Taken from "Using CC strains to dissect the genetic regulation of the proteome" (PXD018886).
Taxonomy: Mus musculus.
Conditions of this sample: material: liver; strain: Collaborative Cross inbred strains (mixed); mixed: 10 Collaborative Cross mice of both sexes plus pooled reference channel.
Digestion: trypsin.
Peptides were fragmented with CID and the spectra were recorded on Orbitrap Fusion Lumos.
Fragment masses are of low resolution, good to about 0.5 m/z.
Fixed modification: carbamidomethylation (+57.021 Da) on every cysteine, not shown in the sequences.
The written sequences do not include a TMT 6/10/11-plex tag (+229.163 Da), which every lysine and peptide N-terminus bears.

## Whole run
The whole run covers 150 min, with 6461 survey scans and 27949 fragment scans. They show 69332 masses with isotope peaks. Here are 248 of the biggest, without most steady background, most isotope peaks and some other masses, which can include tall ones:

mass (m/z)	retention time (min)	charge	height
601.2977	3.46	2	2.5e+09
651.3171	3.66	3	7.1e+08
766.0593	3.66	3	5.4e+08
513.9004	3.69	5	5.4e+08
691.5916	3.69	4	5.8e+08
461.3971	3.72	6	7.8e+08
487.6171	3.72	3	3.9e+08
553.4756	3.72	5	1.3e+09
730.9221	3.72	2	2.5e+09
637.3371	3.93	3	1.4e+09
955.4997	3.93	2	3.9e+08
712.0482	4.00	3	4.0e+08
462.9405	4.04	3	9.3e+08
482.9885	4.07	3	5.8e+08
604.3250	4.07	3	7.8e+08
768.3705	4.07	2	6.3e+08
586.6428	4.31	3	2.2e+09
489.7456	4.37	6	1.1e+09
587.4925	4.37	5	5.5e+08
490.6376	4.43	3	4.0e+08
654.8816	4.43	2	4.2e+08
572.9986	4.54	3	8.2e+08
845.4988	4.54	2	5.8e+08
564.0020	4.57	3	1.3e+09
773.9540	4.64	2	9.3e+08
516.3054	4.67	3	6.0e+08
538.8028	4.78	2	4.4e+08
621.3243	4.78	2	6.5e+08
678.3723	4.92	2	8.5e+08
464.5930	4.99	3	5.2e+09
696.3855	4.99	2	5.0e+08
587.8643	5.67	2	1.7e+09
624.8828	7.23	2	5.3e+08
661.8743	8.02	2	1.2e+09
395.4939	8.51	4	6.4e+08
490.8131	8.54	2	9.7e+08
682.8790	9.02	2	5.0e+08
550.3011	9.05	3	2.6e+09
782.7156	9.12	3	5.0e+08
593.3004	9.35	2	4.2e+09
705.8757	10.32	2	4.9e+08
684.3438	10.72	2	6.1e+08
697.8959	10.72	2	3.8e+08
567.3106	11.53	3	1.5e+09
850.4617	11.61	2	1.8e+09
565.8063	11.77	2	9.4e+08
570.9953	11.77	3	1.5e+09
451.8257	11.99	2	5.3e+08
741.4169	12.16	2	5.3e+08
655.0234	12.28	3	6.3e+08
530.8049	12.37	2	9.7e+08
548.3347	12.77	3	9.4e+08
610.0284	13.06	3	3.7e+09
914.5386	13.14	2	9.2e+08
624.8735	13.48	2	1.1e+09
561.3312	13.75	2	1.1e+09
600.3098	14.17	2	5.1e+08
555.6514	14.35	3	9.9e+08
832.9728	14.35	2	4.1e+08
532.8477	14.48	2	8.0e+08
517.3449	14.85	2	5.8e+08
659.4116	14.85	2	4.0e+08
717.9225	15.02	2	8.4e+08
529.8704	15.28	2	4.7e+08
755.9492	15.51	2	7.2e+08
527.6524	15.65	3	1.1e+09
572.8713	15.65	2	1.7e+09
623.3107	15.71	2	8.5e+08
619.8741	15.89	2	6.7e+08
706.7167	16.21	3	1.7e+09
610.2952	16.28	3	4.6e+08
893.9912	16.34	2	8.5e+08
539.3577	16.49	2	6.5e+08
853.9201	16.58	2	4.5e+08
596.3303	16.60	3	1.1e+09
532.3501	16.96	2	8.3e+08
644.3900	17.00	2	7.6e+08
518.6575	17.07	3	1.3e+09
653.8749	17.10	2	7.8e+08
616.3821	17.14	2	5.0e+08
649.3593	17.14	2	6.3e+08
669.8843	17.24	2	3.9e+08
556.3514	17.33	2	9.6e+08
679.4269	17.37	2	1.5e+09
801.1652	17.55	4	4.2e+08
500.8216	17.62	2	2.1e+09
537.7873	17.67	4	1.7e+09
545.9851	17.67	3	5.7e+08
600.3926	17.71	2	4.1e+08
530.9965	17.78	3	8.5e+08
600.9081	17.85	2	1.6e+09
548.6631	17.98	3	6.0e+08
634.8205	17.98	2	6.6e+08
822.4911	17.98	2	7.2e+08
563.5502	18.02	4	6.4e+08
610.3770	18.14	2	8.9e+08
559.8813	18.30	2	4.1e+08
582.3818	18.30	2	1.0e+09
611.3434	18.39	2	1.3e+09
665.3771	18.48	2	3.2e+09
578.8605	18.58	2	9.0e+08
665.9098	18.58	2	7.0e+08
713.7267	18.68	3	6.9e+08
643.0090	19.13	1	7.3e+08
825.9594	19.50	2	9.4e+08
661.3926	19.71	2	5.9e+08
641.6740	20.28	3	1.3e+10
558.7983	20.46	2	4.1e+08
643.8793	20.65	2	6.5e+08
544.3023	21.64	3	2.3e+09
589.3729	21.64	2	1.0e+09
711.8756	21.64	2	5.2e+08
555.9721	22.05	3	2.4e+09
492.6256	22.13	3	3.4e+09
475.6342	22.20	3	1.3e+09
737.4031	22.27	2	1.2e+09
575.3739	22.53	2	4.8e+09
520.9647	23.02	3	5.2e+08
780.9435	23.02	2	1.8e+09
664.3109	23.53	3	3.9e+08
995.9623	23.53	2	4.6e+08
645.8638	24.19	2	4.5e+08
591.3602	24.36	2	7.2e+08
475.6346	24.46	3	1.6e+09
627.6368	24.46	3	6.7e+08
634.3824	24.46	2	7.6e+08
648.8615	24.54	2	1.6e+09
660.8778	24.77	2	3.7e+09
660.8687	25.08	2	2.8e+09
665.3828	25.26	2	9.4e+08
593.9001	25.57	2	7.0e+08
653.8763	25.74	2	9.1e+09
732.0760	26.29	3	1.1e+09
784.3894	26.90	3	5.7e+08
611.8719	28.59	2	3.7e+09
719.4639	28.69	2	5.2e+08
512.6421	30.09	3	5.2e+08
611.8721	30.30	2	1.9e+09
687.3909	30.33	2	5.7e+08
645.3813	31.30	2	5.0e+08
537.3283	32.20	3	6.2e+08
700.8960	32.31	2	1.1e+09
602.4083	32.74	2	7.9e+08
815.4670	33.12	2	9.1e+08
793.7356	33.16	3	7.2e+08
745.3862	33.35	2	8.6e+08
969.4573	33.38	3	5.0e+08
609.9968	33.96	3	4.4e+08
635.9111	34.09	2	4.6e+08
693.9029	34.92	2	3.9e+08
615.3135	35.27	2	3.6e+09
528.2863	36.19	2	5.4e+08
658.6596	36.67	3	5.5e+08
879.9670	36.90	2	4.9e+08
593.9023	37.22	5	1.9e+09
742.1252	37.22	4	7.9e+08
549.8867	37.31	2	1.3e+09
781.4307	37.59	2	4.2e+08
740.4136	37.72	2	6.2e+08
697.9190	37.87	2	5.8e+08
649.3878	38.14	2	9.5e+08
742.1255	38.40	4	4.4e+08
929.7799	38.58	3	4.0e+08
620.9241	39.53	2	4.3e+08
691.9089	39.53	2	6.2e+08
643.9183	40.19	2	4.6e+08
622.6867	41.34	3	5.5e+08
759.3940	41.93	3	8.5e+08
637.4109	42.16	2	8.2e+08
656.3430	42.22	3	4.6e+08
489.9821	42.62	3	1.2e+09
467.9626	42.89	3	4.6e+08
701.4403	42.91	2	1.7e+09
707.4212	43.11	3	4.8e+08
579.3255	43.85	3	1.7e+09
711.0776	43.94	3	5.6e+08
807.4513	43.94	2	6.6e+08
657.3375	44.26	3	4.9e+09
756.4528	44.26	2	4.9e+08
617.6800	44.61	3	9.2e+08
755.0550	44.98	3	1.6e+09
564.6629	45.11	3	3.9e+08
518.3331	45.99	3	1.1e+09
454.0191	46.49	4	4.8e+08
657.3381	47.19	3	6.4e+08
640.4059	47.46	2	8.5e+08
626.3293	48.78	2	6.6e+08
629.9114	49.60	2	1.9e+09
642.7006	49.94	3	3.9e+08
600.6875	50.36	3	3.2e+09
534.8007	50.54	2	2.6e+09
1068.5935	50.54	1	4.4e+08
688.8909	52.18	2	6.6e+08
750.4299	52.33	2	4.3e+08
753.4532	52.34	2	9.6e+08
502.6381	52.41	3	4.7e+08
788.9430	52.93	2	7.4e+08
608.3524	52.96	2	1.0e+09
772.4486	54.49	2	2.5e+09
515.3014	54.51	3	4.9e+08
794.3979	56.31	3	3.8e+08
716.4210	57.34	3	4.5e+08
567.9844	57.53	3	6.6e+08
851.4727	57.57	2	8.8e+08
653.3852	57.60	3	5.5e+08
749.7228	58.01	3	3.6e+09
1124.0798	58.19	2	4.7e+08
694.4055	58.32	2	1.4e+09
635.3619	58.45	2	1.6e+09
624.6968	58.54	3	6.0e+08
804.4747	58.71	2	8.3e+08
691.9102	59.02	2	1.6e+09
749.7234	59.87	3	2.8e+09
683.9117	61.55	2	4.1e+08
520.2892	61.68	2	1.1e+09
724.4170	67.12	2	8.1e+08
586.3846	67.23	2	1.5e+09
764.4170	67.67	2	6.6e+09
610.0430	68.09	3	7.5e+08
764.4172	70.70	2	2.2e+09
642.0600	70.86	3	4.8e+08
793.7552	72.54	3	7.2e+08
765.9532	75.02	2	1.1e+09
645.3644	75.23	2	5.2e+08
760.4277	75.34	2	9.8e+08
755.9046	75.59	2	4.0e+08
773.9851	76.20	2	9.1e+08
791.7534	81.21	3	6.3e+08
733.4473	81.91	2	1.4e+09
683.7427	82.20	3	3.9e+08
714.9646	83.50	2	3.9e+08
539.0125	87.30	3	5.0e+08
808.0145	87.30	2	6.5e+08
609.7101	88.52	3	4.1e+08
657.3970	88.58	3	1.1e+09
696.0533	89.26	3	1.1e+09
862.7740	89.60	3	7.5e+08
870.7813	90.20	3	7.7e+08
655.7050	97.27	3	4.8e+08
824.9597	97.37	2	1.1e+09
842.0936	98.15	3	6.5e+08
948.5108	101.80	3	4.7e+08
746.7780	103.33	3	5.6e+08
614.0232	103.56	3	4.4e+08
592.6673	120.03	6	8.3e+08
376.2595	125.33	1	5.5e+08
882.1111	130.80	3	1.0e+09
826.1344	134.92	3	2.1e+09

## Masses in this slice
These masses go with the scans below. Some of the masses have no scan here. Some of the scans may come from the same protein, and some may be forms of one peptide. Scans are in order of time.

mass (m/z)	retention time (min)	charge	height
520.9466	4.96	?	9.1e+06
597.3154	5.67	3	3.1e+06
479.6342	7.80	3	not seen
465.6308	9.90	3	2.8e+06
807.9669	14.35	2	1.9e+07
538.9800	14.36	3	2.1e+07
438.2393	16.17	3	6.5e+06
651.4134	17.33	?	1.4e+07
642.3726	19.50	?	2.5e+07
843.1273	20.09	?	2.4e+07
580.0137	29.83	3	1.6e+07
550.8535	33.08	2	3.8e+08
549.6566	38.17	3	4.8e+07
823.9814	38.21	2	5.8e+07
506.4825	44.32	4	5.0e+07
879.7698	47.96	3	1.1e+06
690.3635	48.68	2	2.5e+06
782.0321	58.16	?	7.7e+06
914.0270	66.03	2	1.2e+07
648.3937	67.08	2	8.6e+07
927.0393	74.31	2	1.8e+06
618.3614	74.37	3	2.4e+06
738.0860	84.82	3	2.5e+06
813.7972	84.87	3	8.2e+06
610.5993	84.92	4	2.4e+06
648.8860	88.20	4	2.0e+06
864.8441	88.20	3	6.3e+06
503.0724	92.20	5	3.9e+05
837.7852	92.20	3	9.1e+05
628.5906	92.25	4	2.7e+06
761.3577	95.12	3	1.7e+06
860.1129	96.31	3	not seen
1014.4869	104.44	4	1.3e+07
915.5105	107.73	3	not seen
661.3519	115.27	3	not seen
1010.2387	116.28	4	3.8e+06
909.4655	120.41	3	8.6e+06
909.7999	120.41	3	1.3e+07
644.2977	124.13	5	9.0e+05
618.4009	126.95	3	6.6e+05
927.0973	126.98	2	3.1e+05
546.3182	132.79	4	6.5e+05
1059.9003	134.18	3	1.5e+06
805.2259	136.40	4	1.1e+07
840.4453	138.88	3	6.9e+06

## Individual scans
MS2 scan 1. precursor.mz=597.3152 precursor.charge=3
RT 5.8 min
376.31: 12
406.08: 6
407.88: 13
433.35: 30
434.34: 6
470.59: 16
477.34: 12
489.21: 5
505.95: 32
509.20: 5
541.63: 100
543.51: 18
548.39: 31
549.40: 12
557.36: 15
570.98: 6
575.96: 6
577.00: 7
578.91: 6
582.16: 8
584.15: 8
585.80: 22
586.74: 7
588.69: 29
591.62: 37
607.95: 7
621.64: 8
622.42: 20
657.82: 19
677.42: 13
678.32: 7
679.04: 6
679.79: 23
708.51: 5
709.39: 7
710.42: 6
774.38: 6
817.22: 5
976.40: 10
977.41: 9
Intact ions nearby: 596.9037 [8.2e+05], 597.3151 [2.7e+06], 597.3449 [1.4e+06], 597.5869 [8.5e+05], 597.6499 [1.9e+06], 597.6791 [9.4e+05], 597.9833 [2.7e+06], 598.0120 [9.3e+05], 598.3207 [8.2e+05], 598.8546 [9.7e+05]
Peak labels:
* 376.31 = y1
* 477.34 = y2
* 548.39 = y3
* 677.42 = y4
* 407.88 = y5^2+
* 607.95 = y9^2+
* 774.38 = b4
* 976.40 = b6
* 557.36 = b7^2+
* 621.64 = b8^2+
* 679.04 = y10-H2O^2+
* 591.62 = prec-H2O^3+
* 549.40 = y3 13C
* 678.32 = y4 13C
Assignment: WCVVSDHEATK (secure)

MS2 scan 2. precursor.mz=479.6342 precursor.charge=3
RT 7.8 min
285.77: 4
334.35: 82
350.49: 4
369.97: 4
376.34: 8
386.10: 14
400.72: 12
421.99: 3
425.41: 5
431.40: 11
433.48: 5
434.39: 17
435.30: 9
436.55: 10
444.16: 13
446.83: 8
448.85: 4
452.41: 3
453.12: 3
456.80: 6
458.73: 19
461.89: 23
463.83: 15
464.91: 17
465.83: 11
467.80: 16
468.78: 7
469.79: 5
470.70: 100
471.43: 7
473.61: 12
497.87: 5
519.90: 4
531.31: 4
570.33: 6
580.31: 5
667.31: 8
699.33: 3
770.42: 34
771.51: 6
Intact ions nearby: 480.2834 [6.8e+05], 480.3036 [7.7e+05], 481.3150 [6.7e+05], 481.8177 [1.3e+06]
Peak labels:
* 376.34 = y1
* 570.33 = y3
* 667.31 = y4
* 334.35 = y4^2+
* 699.33 = b5
* 770.42 = b6
* 386.10 = b6^2+
* 434.39 = b7^2+
* 531.31 = b9^2+
* 771.51 = b6 13C
Assignment: GTTPLAPPPK (secure)

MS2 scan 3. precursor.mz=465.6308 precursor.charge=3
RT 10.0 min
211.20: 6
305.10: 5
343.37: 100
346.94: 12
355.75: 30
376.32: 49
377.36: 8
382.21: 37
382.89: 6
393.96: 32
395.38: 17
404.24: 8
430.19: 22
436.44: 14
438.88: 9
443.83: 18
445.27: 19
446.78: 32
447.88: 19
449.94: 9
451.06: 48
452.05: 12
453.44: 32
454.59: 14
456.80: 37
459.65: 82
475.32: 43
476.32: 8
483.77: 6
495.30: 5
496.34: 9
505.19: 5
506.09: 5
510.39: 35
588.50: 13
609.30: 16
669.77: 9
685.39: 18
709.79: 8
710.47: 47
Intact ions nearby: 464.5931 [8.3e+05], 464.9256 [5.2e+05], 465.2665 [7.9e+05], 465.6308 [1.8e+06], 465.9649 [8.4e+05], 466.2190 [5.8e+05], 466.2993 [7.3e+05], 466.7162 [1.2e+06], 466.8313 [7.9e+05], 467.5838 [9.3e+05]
Peak labels:
* 376.32 = y1
* 475.32 = y2
* 588.50 = y3
* 685.39 = y4
* 343.37 = y4^2+
* 393.96 = y5^2+
* 609.30 = b3
* 305.10 = b3^2+
* 710.47 = b4
* 355.75 = b4^2+
* 404.24 = b5^2+
* 510.39 = b7^2+
* 346.94 = b4-H2O^2+
* 395.38 = b5-H2O^2+
* 459.65 = prec-H2O^3+
* 377.36 = y1 13C
* 476.32 = y2 13C
Assignment: HIETPLVK (secure)

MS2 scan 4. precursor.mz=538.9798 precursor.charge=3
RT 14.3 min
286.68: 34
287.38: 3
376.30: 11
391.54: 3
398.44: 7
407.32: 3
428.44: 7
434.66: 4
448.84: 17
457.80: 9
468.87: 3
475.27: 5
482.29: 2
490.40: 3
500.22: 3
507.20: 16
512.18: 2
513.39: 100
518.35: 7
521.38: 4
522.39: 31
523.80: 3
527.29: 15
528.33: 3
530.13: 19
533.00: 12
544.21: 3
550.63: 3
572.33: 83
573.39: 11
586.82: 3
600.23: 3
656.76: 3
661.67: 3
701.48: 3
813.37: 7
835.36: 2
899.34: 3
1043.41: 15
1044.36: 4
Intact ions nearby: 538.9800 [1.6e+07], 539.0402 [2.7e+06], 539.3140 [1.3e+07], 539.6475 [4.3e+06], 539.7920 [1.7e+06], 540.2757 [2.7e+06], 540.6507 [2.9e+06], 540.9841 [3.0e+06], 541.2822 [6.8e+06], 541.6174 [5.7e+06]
Peak labels:
* 376.30 = y1
* 475.27 = y2
* 572.33 = y3
* 286.68 = y3^2+
* 701.48 = y4
* 600.23 = y9^2+
* 544.21 = b2
* 813.37 = b5
* 407.32 = b5^2+
* 457.80 = b6^2+
* 1043.41 = b7
* 522.39 = b7^2+
* 448.84 = b6-H2O^2+
* 513.39 = b7-H2O^2+
* 527.29 = y8-H2O^2+ or b2-NH3
* 533.00 = prec-H2O^3+
* 573.39 = y3 13C
* 1044.36 = b7 13C
Assignment: WQPTATEPVK (secure)

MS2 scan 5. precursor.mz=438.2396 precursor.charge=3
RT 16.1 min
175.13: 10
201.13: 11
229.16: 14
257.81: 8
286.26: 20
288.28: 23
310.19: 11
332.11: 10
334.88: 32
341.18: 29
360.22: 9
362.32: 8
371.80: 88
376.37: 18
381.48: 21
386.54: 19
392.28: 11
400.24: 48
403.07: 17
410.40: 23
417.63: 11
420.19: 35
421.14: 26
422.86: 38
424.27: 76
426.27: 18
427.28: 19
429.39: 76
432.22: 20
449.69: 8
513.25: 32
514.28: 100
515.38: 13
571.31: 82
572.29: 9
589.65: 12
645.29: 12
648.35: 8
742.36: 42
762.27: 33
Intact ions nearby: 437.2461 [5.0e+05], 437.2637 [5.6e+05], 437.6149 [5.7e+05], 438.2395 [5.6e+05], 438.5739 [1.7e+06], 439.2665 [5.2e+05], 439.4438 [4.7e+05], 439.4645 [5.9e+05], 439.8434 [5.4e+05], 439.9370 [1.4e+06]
Peak labels:
* 175.13 = y1
* 288.28 = y2
* 514.28 = y4
* 257.81 = y4^2+
* 645.29 = y5
* 742.36 = y6
* 371.80 = y6^2+
* 424.27 = b2
* 571.31 = b3
* 286.26 = b3^2+
* 334.88 = b4^2+
* 400.24 = b5^2+
* 513.25 = b7^2+
* 432.22 = prec-H2O^3+
* 515.38 = y4 13C
* 572.29 = b3 13C
Assignment: GHFPMPELR (secure)

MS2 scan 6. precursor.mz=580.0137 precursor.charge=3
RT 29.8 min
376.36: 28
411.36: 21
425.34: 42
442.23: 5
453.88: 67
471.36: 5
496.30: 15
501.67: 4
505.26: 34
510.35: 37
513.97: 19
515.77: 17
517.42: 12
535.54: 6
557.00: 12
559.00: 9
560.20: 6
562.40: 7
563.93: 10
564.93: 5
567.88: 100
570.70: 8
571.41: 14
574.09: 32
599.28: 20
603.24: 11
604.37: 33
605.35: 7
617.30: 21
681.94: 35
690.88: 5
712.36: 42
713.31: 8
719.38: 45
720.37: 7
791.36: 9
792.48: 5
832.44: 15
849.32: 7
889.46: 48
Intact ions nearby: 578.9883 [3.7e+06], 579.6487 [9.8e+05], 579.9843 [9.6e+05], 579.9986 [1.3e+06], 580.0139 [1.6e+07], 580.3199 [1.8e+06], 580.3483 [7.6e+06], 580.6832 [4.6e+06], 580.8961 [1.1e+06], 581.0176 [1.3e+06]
Peak labels:
* 376.36 = y1
* 505.26 = y2
* 604.37 = y3
* 719.38 = y4
* 832.44 = y5
* 889.46 = y6
* 513.97 = y7^2+
* 690.88 = y10^2+
* 471.36 = b2
* 599.28 = b3
* 712.36 = b4
* 849.32 = b5
* 425.34 = b5^2+
* 453.88 = b6^2+
* 510.35 = b7^2+
* 567.88 = b8^2+
* 617.30 = b9^2+
* 681.94 = b10^2+
* 559.00 = b8-H2O^2+
* 571.41 = a3
* 574.09 = prec-H2O^3+
* 605.35 = y3 13C
* 713.31 = b4 13C
* 720.37 = y4 13C
Assignment: QIQLHGLDVEK (secure)

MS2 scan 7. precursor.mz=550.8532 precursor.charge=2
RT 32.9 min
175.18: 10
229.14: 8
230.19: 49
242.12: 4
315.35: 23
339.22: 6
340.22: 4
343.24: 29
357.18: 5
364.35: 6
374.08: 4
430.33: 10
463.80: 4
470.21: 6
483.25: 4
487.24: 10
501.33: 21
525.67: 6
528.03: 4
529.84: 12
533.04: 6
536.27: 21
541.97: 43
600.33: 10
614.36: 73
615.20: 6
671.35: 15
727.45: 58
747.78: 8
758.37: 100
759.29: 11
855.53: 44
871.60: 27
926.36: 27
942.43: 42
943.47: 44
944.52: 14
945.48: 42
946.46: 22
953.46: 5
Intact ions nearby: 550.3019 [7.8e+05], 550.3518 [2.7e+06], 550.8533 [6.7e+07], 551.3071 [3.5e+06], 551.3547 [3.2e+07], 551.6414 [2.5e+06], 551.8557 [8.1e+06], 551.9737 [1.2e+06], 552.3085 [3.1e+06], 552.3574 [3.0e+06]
Peak labels:
* 175.18 = y1
* 374.08 = y3
* 487.24 = y4
* 600.33 = y5
* 671.35 = y6
* 758.37 = y7
* 343.24 = b1
* 430.33 = b2
* 501.33 = b3
* 614.36 = b4
* 727.45 = b5
* 855.53 = b6
* 229.14 = y2-NH3
* 357.18 = y3-NH3
* 470.21 = y4-NH3
* 483.25 = b3-H2O
* 315.35 = a1
* 541.97 = prec-H2O^2+
* 615.20 = b4 13C
* 759.29 = y7 13C
Assignment: ISALLQAR (secure)

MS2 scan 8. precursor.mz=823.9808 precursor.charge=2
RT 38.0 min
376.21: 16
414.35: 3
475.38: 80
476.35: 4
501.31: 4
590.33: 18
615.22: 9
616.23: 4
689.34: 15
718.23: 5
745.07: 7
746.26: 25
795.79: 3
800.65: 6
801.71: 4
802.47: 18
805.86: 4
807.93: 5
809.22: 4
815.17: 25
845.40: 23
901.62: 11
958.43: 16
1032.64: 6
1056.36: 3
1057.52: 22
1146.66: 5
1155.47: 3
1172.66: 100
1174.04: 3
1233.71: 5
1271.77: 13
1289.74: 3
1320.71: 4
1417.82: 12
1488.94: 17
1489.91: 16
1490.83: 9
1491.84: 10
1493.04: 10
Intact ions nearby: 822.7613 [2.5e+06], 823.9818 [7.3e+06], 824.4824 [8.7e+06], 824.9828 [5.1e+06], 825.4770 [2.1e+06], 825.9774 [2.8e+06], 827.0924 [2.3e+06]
Peak labels:
* 376.21 = y1
* 475.38 = y2
* 590.33 = y3
* 689.34 = y4
* 802.47 = y5
* 901.62 = y6
* 1032.64 = y7
* 1146.66 = y8
* 1233.71 = y9
* 1320.71 = y10
* 414.35 = b2
* 501.31 = b3
* 615.22 = b4
* 746.26 = b5
* 845.40 = b6
* 958.43 = b7
* 1057.52 = b8
* 1172.66 = b9
* 1271.77 = b10
* 1155.47 = b9-NH3
* 718.23 = a5
* 815.17 = prec-H2O^2+
* 476.35 = y2 13C
* 616.23 = b4 13C
Assignment: PSSNMVIVDVK (secure)

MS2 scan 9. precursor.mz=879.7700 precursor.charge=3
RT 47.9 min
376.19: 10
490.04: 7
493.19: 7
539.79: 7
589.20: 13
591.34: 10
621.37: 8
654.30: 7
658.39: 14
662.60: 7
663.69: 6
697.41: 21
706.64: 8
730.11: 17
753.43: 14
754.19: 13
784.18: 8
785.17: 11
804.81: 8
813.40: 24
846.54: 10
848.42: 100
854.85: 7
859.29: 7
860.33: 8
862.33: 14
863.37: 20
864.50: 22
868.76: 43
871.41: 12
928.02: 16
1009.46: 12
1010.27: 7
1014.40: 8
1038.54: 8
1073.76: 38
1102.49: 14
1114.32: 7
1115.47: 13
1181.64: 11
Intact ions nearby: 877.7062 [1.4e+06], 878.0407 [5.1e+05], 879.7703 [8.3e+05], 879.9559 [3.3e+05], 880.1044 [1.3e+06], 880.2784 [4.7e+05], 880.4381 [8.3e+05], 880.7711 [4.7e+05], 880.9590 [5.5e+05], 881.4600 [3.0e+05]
Peak labels:
* 493.19 = y4
* 621.37 = y5
* 784.18 = y6
* 1114.32 = y9
* 490.04 = b7^2+
* 589.20 = b9^2+
* 662.60 = b10^2+
* 813.40 = b13^2+
* 1009.46 = b16^2+
* 846.54 = b6-NH3
* 753.43 = b12-H2O^2+
* 863.37 = b6 or b14^2+
Assignment: LHDGPNDVVFSITTQYQGTCR (probable)

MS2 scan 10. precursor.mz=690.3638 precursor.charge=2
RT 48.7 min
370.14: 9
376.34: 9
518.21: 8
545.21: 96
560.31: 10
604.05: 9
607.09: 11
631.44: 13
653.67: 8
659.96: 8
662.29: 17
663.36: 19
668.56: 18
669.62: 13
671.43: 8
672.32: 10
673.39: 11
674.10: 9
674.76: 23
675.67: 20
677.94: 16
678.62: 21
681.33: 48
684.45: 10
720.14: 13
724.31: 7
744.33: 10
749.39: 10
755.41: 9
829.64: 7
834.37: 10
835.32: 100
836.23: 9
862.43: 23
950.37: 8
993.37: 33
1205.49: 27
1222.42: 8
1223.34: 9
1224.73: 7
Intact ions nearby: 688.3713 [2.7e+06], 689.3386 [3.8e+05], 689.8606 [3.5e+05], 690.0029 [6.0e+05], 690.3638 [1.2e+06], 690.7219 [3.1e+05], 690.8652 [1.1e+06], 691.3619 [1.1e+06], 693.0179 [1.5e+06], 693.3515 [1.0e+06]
Peak labels:
* 518.21 = y4
* 835.32 = y7
* 950.37 = y8
* 545.21 = b3
* 749.39 = b5
* 862.43 = b6
* 993.37 = b7
* 1205.49 = b9
* 370.14 = y3-NH3
* 834.37 = a6
* 681.33 = prec-H2O^2+
* 836.23 = y7 13C
Assignment: SLDFGIMPDR (secure)

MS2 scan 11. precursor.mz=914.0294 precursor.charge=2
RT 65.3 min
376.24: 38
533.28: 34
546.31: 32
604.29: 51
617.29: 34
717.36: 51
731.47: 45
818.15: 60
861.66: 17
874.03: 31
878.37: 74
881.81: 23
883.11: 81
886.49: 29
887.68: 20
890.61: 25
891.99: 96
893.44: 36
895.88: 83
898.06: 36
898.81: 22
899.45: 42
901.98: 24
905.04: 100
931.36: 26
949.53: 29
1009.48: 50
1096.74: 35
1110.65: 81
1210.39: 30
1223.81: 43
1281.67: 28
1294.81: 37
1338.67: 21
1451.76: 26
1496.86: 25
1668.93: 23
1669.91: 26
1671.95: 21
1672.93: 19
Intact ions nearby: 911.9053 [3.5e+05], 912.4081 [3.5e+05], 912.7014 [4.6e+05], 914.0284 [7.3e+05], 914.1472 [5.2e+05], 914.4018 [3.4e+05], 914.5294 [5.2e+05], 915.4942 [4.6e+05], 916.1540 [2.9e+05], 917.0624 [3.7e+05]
Peak labels:
* 376.24 = y1
* 546.31 = y3
* 617.29 = y4
* 731.47 = y5
* 878.37 = y6
* 1009.48 = y7
* 1110.65 = y8
* 1223.81 = y9
* 1294.81 = y10
* 1496.86 = y12
* 533.28 = b3
* 604.29 = b4
* 717.36 = b5
* 949.53 = b7
* 1096.74 = b8
* 1210.39 = b9
* 1281.67 = b10
* 1338.67 = b11
* 1451.76 = b12
* 931.36 = b7-H2O
* 905.04 = prec-H2O^2+
Assignment: TTTALTMFNAGIK (secure)

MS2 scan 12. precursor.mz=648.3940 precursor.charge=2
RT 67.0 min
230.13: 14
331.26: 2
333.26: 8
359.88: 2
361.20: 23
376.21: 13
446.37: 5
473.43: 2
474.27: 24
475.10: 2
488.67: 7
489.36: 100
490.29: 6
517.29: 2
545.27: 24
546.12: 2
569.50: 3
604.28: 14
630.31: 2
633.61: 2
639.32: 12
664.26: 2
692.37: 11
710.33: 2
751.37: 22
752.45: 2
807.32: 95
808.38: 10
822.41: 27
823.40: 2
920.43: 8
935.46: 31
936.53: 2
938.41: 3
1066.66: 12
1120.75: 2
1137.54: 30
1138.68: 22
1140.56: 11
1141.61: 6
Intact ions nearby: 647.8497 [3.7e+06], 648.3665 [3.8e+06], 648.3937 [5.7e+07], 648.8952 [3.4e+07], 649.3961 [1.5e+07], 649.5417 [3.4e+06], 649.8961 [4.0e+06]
Peak labels:
* 376.21 = y1
* 489.36 = y2
* 604.28 = y3
* 751.37 = y4
* 822.41 = y5
* 935.46 = y6
* 361.20 = b1
* 474.27 = b2
* 545.27 = b3
* 692.37 = b4
* 807.32 = b5
* 920.43 = b6
* 333.26 = a1
* 446.37 = a2
* 517.29 = a3
* 664.26 = a4
* 639.32 = prec-H2O^2+
* 475.10 = b2 13C
* 490.29 = y2 13C
* 546.12 = b3 13C
* 752.45 = y4 13C
* 808.38 = b5 13C
* 823.40 = y5 13C
* 936.53 = y6 13C
Assignment: MLAFDLK (secure)

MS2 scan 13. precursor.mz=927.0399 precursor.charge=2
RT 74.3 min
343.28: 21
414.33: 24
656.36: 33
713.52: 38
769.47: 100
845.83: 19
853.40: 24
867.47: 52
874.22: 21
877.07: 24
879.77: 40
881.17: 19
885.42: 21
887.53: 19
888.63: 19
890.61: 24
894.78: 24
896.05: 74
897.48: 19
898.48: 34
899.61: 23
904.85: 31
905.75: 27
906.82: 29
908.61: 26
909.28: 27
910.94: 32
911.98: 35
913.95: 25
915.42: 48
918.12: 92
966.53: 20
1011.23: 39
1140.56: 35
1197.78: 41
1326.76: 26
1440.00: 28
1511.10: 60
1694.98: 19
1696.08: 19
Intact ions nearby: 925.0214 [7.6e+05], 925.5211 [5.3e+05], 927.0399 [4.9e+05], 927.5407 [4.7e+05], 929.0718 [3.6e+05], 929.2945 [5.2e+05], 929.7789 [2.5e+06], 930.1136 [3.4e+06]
Peak labels:
* 713.52 = y6
* 1197.78 = y10
* 1326.76 = y11
* 1440.00 = y12
* 1511.10 = y13
* 343.28 = b1
* 414.33 = b2
* 656.36 = b4
* 898.48 = b6
* 1140.56 = b8
* 769.47 = b11^2+
* 867.47 = b13^2+
* 918.12 = prec-H2O^2+
* 899.61 = b6 13C
Assignment: IALENQLEQLRPVT (secure)

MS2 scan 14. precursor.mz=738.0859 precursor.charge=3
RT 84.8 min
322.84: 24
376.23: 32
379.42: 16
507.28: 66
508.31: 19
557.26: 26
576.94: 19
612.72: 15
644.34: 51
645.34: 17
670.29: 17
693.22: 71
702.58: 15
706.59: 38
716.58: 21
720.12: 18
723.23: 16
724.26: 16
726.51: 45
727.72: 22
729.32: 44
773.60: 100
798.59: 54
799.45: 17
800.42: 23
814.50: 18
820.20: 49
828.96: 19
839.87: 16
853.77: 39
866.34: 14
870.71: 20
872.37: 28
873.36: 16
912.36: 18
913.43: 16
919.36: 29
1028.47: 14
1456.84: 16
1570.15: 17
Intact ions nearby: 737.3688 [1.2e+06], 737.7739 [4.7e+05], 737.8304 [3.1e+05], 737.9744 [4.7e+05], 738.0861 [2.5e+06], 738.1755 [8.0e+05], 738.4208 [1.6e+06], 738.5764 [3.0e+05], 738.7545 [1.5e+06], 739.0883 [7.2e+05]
Peak labels:
* 376.23 = y1
* 507.28 = y2
* 644.34 = y3
* 322.84 = y3^2+
* 379.42 = y4^2+
* 872.37 = y5
* 557.26 = b3
* 670.29 = b4
* 912.36 = b6
* 853.77 = b14^2+
* 919.36 = b15^2+
* 576.94 = b9-H2O^2+
* 508.31 = y2 13C
* 645.34 = y3 13C
* 873.36 = y5 13C
Assignment: VIDIEINGSAVDLHMK (secure)

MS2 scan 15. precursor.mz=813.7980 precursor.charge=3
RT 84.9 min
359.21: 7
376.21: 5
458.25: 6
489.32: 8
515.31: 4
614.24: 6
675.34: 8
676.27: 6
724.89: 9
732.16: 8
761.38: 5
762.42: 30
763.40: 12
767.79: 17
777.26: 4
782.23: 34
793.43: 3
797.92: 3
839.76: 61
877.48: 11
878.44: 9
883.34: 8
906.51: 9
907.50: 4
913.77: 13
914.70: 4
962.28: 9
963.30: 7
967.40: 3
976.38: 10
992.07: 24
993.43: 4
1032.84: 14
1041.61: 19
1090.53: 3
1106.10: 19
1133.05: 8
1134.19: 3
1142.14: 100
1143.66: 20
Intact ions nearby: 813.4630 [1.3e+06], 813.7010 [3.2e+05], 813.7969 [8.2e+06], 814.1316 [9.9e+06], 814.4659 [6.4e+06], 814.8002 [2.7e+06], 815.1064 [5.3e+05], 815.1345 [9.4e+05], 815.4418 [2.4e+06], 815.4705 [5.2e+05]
Peak labels:
* 376.21 = y1
* 489.32 = y2
* 762.42 = y4
* 877.48 = y5
* 732.16 = y8^2+
* 767.79 = y9^2+
* 913.77 = y11^2+
* 458.25 = b2
* 515.31 = b3
* 614.24 = b4
* 777.26 = b5
* 906.51 = b6
* 1090.53 = b8
* 724.89 = b9^2+
* 782.23 = b10^2+
* 839.76 = b11^2+
* 976.38 = b13^2+
* 1032.84 = b14^2+
* 675.34 = y3 or y7^2+
* 763.40 = y4 13C
* 907.50 = b6 13C
Assignment: EVGVYEALKDDSWLK (secure)

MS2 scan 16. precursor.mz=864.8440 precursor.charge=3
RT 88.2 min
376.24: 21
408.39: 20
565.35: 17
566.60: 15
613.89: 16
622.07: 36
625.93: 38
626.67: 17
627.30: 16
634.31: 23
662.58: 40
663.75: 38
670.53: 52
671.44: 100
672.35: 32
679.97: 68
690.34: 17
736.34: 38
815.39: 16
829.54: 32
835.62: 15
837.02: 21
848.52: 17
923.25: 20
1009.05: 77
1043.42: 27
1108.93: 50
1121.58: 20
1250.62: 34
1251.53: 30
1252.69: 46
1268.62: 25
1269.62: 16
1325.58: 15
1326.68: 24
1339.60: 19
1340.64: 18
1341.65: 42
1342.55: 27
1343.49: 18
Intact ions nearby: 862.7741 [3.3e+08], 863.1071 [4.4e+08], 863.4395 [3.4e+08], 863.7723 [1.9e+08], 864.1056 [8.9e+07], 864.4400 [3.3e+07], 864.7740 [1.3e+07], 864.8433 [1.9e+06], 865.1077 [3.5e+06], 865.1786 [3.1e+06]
Peak labels:
* 376.24 = y1
* 690.34 = y4
* 848.52 = y6
* 1121.58 = y9
* 815.39 = b3
* 408.39 = b3^2+
* 679.97 = b8^2+
* 736.34 = b9^2+
* 829.54 = b11^2+
* 1009.05 = b15^2+
* 1108.93 = b17^2+
Assignment: KIDIPSVFIGESSANSLK (probable)

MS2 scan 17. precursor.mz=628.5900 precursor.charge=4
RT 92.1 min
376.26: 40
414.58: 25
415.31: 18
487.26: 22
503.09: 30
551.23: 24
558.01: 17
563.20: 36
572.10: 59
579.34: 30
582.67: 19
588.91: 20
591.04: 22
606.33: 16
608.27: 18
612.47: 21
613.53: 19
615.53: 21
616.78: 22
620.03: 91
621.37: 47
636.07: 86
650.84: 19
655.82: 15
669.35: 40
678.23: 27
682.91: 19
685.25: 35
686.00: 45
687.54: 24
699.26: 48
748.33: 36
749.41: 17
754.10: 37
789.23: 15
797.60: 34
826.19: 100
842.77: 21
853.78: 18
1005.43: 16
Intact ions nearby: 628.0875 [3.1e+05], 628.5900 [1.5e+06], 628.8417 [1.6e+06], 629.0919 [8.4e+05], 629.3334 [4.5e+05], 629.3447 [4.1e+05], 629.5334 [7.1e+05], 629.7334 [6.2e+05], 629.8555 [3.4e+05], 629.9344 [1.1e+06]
Peak labels:
* 376.26 = y1
* 621.37 = y3
* 579.34 = y8^2+
* 636.07 = y9^2+
* 685.25 = y10^2+
* 754.10 = y11^2+
* 797.60 = y12^2+
* 826.19 = y13^2+
* 551.23 = y13^3+
* 588.91 = y14^3+
* 487.26 = b3
* 748.33 = b5
* 1005.43 = b8
* 572.10 = b9^2+
* 853.78 = b14^2+
* 612.47 = b10-H2O^2+
* 606.33 = a4
* 678.23 = y4 or b11^2+
* 749.41 = b5 13C
Assignment: GSIFNLGSHVLSLEQGNMK + a sodium ion in place of a proton (+21.982 Da) (site open) (probable)

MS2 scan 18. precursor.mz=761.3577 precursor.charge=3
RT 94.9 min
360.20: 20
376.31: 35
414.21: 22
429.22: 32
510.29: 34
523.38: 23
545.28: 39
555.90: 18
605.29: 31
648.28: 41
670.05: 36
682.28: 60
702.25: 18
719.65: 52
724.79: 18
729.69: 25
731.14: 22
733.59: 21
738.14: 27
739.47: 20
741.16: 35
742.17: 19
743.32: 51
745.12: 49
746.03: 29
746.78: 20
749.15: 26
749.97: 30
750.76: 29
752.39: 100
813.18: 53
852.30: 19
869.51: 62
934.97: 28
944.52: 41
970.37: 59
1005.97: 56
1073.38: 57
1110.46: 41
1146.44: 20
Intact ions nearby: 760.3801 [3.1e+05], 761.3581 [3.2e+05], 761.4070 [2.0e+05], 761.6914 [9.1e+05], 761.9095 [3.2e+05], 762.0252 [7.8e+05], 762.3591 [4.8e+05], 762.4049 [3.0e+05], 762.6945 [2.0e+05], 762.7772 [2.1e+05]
Peak labels:
* 414.21 = y4
* 545.28 = y5
* 682.28 = y6
* 813.18 = y7
* 944.52 = y8
* 1073.38 = y9
* 702.25 = y12^2+
* 648.28 = b4
* 360.20 = b5^2+
* 1110.46 = b8
* 555.90 = b8^2+
* 605.29 = b9^2+
* 670.05 = b10^2+
* 869.51 = b13^2+
* 934.97 = b14^2+
* 970.37 = b15^2+
* 1005.97 = b16^2+
Assignment: TFGLACCAVEMMHMAAPR (secure)

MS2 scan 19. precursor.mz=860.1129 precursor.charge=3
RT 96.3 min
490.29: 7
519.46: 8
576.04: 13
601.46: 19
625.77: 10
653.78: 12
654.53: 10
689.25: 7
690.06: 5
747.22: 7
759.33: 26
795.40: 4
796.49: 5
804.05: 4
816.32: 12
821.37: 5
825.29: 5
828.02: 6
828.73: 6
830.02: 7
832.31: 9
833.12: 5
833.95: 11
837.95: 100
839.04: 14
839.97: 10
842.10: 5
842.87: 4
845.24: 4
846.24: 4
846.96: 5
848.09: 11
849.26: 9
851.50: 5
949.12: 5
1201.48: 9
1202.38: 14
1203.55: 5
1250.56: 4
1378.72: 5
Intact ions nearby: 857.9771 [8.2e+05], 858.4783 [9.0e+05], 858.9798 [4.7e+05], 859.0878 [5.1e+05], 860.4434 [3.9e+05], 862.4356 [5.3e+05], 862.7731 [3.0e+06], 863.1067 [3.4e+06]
Peak labels:
* 1201.48 = y8
* 601.46 = y8^2+
* 828.02 = y13^2+
* 519.46 = b7^2+
* 576.04 = b8^2+
* 625.77 = b9^2+
* 653.78 = b10^2+
Assignment: DSYTDLLLVGAPMYM(ox)GTEK (outside chance); or DSYTDLLLVGAPM(ox)YMGTEK (outside chance)

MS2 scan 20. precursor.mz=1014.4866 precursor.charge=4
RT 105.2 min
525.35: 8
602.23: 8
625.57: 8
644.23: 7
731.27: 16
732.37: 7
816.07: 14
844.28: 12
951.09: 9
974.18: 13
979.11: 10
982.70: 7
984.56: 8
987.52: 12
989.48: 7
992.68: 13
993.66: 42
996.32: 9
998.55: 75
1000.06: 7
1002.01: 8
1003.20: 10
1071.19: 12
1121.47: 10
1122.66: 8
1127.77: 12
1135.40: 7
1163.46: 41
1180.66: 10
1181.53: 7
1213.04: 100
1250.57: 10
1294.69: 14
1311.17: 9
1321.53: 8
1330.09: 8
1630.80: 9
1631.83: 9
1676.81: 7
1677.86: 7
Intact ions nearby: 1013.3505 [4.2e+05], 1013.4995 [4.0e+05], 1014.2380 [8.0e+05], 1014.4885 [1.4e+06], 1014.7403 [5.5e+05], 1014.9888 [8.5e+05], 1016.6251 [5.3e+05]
Peak labels: nothing assigned
Assignment: no reliable match

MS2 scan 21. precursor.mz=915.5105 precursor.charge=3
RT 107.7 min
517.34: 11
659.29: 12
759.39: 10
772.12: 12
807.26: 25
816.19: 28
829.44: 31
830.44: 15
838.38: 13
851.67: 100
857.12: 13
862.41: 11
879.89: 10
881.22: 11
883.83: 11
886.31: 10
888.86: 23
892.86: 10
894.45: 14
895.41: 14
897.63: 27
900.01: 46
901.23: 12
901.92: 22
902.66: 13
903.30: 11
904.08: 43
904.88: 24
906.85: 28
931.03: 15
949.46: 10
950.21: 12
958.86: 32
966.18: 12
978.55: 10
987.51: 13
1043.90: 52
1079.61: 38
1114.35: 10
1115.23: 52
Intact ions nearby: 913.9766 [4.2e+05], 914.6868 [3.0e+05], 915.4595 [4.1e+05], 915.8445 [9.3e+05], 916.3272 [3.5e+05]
Peak labels:
* 517.34 = y4
* 659.29 = y6
* 829.44 = y8
* 759.39 = b12^2+
* 816.19 = b13^2+
* 851.67 = b14^2+
* 958.86 = b16^2+
* 987.51 = b17^2+
* 1043.90 = b18^2+
* 1079.61 = b19^2+
* 830.44 = y8 13C
Assignment: IHVPAPELQSDTIAITGLAANLDR (probable)

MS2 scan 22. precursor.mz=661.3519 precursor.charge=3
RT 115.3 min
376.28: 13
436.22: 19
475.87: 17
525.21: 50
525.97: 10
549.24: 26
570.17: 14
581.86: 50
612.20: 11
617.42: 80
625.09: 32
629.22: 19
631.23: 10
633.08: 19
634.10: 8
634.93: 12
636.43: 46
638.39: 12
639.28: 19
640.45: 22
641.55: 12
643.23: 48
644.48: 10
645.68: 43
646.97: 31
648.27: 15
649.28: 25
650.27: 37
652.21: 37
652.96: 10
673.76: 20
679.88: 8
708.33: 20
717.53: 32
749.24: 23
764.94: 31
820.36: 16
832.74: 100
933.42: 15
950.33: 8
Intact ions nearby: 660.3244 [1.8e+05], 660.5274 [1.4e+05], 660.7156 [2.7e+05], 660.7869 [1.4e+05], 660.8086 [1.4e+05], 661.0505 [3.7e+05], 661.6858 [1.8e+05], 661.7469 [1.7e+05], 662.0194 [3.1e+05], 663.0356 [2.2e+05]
Peak labels:
* 436.22 = y3
* 549.24 = y4
* 636.43 = y5
* 749.24 = y6
* 820.36 = y7
* 933.42 = y8
* 950.33 = b6
* 525.21 = b7^2+
* 581.86 = b8^2+
* 617.42 = b9^2+
* 673.76 = b10^2+
* 717.53 = b11^2+
* 708.33 = b11-H2O^2+
* 764.94 = b12-H2O^2+
Assignment: DMFNVNVLALSICTR (probable)

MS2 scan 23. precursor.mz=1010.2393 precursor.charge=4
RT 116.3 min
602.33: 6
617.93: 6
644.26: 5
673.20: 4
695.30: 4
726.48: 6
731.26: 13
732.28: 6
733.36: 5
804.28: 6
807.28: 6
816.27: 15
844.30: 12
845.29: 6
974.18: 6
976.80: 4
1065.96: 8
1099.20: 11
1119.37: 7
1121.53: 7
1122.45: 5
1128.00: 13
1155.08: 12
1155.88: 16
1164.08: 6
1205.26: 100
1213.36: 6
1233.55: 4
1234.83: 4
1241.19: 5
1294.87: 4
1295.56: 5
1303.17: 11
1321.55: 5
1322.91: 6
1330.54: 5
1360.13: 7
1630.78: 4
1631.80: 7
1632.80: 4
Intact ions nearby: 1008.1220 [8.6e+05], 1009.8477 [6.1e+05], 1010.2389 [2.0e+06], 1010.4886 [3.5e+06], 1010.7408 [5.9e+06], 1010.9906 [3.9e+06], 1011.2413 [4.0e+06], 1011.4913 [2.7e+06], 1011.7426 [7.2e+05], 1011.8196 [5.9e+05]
Peak labels:
* 644.26 = y6
* 731.26 = y7
* 844.30 = y8
* 1121.53 = y10
* 1321.55 = y12
* 1630.78 = y15
* 816.27 = y15^2+
* 1099.20 = y20^2+
* 1128.00 = y21^2+
* 602.33 = b4
* 673.20 = b5
* 804.28 = b6
* 1119.37 = b9
* 1155.08 = b21^2+
* 732.28 = y7 13C
* 845.29 = y8 13C
* 1122.45 = y10 13C
Assignment: GEADAMSLDGGFAYVAGHCGLVPVLAENYLSTHSSGR (probable)

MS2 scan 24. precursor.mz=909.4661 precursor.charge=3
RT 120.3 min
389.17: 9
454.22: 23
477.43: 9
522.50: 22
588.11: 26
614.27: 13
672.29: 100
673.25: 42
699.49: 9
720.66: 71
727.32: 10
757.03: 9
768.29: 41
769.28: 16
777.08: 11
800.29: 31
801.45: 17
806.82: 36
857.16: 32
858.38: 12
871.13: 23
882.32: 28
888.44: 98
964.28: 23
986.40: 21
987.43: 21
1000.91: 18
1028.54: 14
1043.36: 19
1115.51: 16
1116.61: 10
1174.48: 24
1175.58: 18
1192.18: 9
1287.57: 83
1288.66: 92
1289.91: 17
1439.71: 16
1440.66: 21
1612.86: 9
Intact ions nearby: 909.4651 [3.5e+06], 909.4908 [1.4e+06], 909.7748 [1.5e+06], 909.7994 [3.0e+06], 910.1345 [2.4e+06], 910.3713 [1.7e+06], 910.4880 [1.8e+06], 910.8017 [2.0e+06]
Peak labels:
* 389.17 = y3
* 672.29 = y6
* 800.29 = y7
* 986.40 = y8
* 1115.51 = y9
* 1439.71 = y12
* 720.66 = y12^2+
* 777.08 = y13^2+
* 1043.36 = b7
* 1174.48 = b8
* 1287.57 = b9
* 757.03 = b11^2+
* 806.82 = b12^2+
* 871.13 = b13^2+
* 964.28 = b14^2+
* 673.25 = y6 13C
* 801.45 = y7 13C
* 1116.61 = y9 13C
* 1175.58 = b8 13C
Assignment: LGDQDVWMLPQVEWQPGETLR (secure)

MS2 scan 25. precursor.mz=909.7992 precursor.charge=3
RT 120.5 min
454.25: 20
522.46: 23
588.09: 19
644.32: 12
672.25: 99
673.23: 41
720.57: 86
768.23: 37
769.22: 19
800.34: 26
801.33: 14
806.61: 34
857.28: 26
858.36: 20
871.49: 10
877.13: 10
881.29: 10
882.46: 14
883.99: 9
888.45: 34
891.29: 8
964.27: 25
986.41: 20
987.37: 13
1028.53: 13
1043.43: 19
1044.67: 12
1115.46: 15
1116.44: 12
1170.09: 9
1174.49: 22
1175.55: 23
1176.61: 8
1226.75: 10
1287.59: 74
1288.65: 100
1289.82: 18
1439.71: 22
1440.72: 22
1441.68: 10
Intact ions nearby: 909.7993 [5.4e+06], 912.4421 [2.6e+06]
Peak labels:
* 672.25 = y6
* 800.34 = y7
* 986.41 = y8
* 1115.46 = y9
* 1439.71 = y12
* 720.57 = y12^2+
* 857.28 = b6
* 1043.43 = b7
* 1174.49 = b8
* 1287.59 = b9
* 644.32 = b9^2+
* 806.61 = b12^2+
* 964.27 = b14^2+
* 673.23 = y6 13C
* 801.33 = y7 13C
* 987.37 = y8 13C
* 1116.44 = y9 13C
* 1440.72 = y12 13C
Assignment: LGDQDVWMLPQVEWQPGETLR picked at isotope +1 (favoured); or LGDQ(deam)DVWMLPQVEWQPGETLR (outside chance)

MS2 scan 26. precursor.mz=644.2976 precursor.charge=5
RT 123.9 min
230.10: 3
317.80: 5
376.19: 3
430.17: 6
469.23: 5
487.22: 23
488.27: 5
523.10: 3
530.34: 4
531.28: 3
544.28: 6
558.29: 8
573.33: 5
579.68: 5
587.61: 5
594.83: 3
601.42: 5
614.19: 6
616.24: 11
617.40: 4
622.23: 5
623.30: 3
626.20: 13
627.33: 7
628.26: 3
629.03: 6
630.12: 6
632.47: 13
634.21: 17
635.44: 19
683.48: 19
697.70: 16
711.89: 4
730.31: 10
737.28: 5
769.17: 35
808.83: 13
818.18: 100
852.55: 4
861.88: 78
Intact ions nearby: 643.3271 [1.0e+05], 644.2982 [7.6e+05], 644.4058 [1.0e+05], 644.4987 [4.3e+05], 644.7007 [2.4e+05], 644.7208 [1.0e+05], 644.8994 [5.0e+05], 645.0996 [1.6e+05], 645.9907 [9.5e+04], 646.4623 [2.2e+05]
Peak labels:
* 430.17 = y4
* 487.22 = y5
* 634.21 = y6
* 632.47 = b10^2+
* 769.17 = b19^3+
* 861.88 = b21^3+
* 469.23 = y5-H2O
* 737.28 = b5-NH3
* 808.83 = b13-H2O^2+
* 616.24 = y6-H2O or y11^2+
* 818.18 = b13^2+ or b20^3+
* 488.27 = y5 13C
Assignment: DGHQSSHGDIFSHFFGDFGFMFGGTPR picked at isotope +1 (probable)

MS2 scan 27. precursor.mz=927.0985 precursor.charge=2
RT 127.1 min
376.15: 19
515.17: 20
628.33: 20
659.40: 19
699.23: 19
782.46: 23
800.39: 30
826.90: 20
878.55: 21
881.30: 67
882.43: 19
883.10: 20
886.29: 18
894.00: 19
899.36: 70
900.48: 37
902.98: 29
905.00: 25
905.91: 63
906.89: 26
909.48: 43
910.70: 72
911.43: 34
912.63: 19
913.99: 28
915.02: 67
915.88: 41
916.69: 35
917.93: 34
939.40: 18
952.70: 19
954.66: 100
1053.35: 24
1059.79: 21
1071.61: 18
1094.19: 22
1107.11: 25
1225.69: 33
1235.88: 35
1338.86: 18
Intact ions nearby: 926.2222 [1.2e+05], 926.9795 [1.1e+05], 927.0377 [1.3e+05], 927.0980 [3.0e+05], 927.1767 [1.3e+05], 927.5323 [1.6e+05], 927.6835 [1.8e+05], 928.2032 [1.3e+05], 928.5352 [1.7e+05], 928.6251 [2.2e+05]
Peak labels:
* 376.15 = y1
* 659.40 = y4
* 954.66 = y7
* 1225.69 = y10
* 1338.86 = y11
* 515.17 = b3
* 628.33 = b4
* 699.23 = b5
* 800.39 = b6
* 899.36 = b7
* 782.46 = b6-H2O
* 900.48 = b7 13C
Assignment: DGLLATVPVVGILK (secure)

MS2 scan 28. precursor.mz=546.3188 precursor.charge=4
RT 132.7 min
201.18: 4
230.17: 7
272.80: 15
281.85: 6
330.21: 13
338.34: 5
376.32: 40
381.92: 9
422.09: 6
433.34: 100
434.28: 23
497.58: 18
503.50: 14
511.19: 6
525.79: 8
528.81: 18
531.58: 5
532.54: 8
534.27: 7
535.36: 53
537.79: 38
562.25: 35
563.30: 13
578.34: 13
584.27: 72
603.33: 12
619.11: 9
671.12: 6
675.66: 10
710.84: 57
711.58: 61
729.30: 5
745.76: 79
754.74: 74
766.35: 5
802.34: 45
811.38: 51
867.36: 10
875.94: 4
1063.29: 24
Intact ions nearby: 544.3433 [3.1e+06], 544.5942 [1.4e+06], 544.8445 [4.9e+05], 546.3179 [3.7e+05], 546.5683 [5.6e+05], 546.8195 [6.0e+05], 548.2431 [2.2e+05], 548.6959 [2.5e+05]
Peak labels:
* 376.32 = y1
* 433.34 = y2
* 562.25 = y3
* 281.85 = y3^2+
* 338.34 = y4^2+
* 381.92 = y5^2+
* 671.12 = y10^2+
* 729.30 = b5
* 619.11 = b9^2+
* 710.84 = b11^2+
* 754.74 = b12^2+
* 811.38 = b13^2+
* 875.94 = b14^2+
* 675.66 = b10^2+ or y4
* 434.28 = y2 13C
* 563.30 = y3 13C
Assignment: SLLDALEQHLASLEGK (secure)

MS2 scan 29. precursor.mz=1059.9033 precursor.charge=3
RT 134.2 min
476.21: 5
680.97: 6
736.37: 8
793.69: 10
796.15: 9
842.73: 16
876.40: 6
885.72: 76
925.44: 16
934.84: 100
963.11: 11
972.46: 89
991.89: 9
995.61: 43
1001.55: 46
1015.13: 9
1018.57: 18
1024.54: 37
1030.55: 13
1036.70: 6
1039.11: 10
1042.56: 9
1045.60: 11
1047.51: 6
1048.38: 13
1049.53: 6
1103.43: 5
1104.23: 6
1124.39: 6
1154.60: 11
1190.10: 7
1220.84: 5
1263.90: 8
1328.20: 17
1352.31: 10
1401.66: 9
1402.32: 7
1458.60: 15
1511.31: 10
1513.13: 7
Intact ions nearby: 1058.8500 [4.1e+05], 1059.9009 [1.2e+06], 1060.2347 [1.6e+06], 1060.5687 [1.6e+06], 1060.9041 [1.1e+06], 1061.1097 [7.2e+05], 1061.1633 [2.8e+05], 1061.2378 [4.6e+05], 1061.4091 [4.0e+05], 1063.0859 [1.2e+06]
Peak labels:
* 972.46 = y9
* 1458.60 = y11
* 476.21 = b2
* 680.97 = b8^2+
* 796.15 = b10^2+
* 1039.11 = b12^2+
* 1103.43 = b13^2+
* 736.37 = b13^3+
* 1154.60 = b14^2+
* 1190.10 = b15^2+
* 793.69 = b15^3+
* 842.73 = b16^3+
* 1328.20 = b17^2+
* 885.72 = b17^3+
* 1401.66 = b18^2+
* 934.84 = b18^3+
* 1001.55 = b20^3+
Assignment: MDLTAKELTEEKETAFEFLSSA (uncertain)

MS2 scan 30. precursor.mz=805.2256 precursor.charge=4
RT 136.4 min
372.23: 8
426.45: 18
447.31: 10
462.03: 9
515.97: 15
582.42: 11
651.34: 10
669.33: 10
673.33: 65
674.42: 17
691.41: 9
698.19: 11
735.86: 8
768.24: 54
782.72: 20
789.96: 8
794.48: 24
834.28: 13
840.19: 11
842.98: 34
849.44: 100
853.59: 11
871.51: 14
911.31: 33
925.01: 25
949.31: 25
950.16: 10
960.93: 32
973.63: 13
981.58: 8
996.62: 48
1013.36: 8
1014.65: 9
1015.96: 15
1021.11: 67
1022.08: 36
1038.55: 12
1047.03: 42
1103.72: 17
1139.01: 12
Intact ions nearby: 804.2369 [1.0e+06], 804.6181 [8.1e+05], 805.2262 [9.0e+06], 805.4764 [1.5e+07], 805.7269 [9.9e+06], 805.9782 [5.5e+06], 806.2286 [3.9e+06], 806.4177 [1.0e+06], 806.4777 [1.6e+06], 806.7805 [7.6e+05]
Peak labels: nothing assigned
Assignment: none found

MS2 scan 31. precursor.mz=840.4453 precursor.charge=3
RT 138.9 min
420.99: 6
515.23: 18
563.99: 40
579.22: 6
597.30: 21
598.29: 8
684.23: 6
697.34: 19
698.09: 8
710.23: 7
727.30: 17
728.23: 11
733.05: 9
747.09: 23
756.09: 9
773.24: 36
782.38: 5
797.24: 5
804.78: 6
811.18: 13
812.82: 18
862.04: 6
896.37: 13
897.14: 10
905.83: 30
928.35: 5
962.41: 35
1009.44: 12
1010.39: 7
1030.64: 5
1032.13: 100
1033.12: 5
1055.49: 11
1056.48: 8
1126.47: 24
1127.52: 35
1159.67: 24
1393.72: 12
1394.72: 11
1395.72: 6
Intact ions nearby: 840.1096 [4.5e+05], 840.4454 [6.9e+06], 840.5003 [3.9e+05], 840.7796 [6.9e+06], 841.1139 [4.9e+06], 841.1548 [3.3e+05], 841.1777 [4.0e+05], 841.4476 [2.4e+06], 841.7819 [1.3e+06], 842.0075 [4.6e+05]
Peak labels:
* 597.30 = y5
* 710.23 = y6
* 896.37 = y8
* 1009.44 = y9
* 1393.72 = y13
* 697.34 = y13^2+
* 733.05 = y14^2+
* 515.23 = b3
* 727.30 = b5
* 1055.49 = b8
* 1126.47 = b9
* 563.99 = b9^2+
* 756.09 = b13^2+
* 812.82 = b14^2+
* 905.83 = b16^2+
* 962.41 = b17^2+
* 579.22 = y5-H2O
* 747.09 = b13-H2O^2+
* 598.29 = y5 13C
* 1010.39 = y9 13C
* 1056.48 = b8 13C
* 1394.72 = y13 13C
Assignment: GDIPDLSQAPSSLLDALEQHLA (probable)

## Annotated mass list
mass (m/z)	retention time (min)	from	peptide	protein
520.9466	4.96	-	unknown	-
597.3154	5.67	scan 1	WCVVSDHEATK	Inhca
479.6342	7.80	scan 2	GTTPLAPPPK	Reps1
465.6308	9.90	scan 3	HIETPLVK	Lpin2
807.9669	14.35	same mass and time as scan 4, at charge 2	WQPTATEPVK	Glyr1
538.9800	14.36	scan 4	WQPTATEPVK	Glyr1
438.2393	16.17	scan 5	GHFPMPELR	Itga1
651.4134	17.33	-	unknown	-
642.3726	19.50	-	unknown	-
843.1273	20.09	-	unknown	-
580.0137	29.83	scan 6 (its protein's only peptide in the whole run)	QIQLHGLDVEK	Kynu (rests on one peptide)
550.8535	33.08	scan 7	ISALLQAR	Pm20d1
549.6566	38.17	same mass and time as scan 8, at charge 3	PSSNMVIVDVK	Pzp
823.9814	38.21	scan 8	PSSNMVIVDVK	Pzp
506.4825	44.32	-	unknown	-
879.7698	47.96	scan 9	LHDGPNDVVFSITTQYQGTCR	Lpin2
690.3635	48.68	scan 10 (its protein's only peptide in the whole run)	SLDFGIMPDR	Uvrag (rests on one peptide)
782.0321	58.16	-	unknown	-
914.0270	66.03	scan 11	TTTALTMFNAGIK	Pm20d1
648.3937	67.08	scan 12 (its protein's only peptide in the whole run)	MLAFDLK	Orm1 (or a close relative) (rests on one peptide)
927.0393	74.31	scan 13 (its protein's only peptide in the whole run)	IALENQLEQLRPVT	Reps2 (rests on one peptide)
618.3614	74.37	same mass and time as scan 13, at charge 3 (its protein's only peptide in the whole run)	IALENQLEQLRPVT	Reps2 (rests on one peptide)
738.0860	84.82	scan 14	VIDIEINGSAVDLHMK	Lpin2
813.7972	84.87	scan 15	EVGVYEALKDDSWLK	Mdh1
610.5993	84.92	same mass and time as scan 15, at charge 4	EVGVYEALKDDSWLK	Mdh1
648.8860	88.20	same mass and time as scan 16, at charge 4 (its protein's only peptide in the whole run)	KIDIPSVFIGESSANSLK	Rnf13 (rests on one peptide)
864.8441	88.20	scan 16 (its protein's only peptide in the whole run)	KIDIPSVFIGESSANSLK	Rnf13 (rests on one peptide)
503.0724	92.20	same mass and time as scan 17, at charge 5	GSIFNLGSHVLSLEQGNMK, carrying a sodium ion in place of a proton (+21.982 Da) at an undetermined site	Pzp
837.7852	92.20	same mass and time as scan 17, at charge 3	GSIFNLGSHVLSLEQGNMK + a sodium ion in place of a proton (+21.982 Da) (site open)	Pzp
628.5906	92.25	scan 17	GSIFNLGSHVLSLEQGNMK and a sodium ion in place of a proton (+21.982 Da), position not fixed by the fragments	Pzp
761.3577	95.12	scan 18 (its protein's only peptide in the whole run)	TFGLACCAVEMMHMAAPR	Ndufs7 (rests on one peptide)
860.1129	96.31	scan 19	DSYTDLLLVGAPMYM(ox)GTEK (only a guess)	Itga1, if the peptide is right
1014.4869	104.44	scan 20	unknown	-
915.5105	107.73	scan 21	IHVPAPELQSDTIAITGLAANLDR	Hdlbp
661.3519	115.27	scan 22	DMFNVNVLALSICTR	Dhrs11
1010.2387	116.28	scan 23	GEADAMSLDGGFAYVAGHCGLVPVLAENYLSTHSSGR	Inhca
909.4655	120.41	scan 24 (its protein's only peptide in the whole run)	LGDQDVWMLPQVEWQPGETLR	Mrpl46 (rests on one peptide)
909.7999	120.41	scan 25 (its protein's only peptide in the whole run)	LGDQDVWMLPQVEWQPGETLR picked at isotope +1 (uncertain)	Mrpl46 (rests on one peptide)
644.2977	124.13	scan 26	DGHQSSHGDIFSHFFGDFGFMFGGTPR picked at isotope +1	Dnajb11
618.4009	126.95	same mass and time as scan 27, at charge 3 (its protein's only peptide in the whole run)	DGLLATVPVVGILK	Interferon-gamma-inducible GTPase Ifgga3 protein (E9QAA8) (rests on one peptide)
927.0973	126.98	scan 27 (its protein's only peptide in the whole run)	DGLLATVPVVGILK	Interferon-gamma-inducible GTPase Ifgga3 protein (E9QAA8) (rests on one peptide)
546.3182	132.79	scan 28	SLLDALEQHLASLEGK	Picalm
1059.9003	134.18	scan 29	MDLTAKELTEEKETAFEFLSSA (uncertain)	Mdh1, if the peptide is right
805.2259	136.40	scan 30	unknown	-
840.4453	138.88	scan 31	GDIPDLSQAPSSLLDALEQHLA	Picalm

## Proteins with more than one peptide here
- Scans 1 and 23: 2 peptides of Inhibitor of carbonic anhydrase (Inhca, Q9DBD0). These scans cover residues 27-37 and 397-433 of its 700 residues.
- Scans 3, 9 and 14: 3 peptides of Phosphatidate phosphatase LPIN2 (Lpin2, Q99PI5). These scans cover residues 64-79, 117-124 and 648-668 of its 893 residues.
- Scans 7 and 11: 2 peptides of N-fatty-acyl-amino acid synthase/hydrolase PM20D1 (Pm20d1, Q8C165). These scans cover residues 202-209 and 337-349 of its 503 residues.
- Scans 8 and 17: 2 peptides of Pregnancy zone protein (Pzp, Q61838). These scans cover residues 502-520 and 1393-1403 of its 1495 residues.
- Scans 28 and 31: 2 peptides of Phosphatidylinositol-binding clathrin assembly protein (Picalm, Q7M6Y3). These scans cover residues 262-288 of its 660 residues.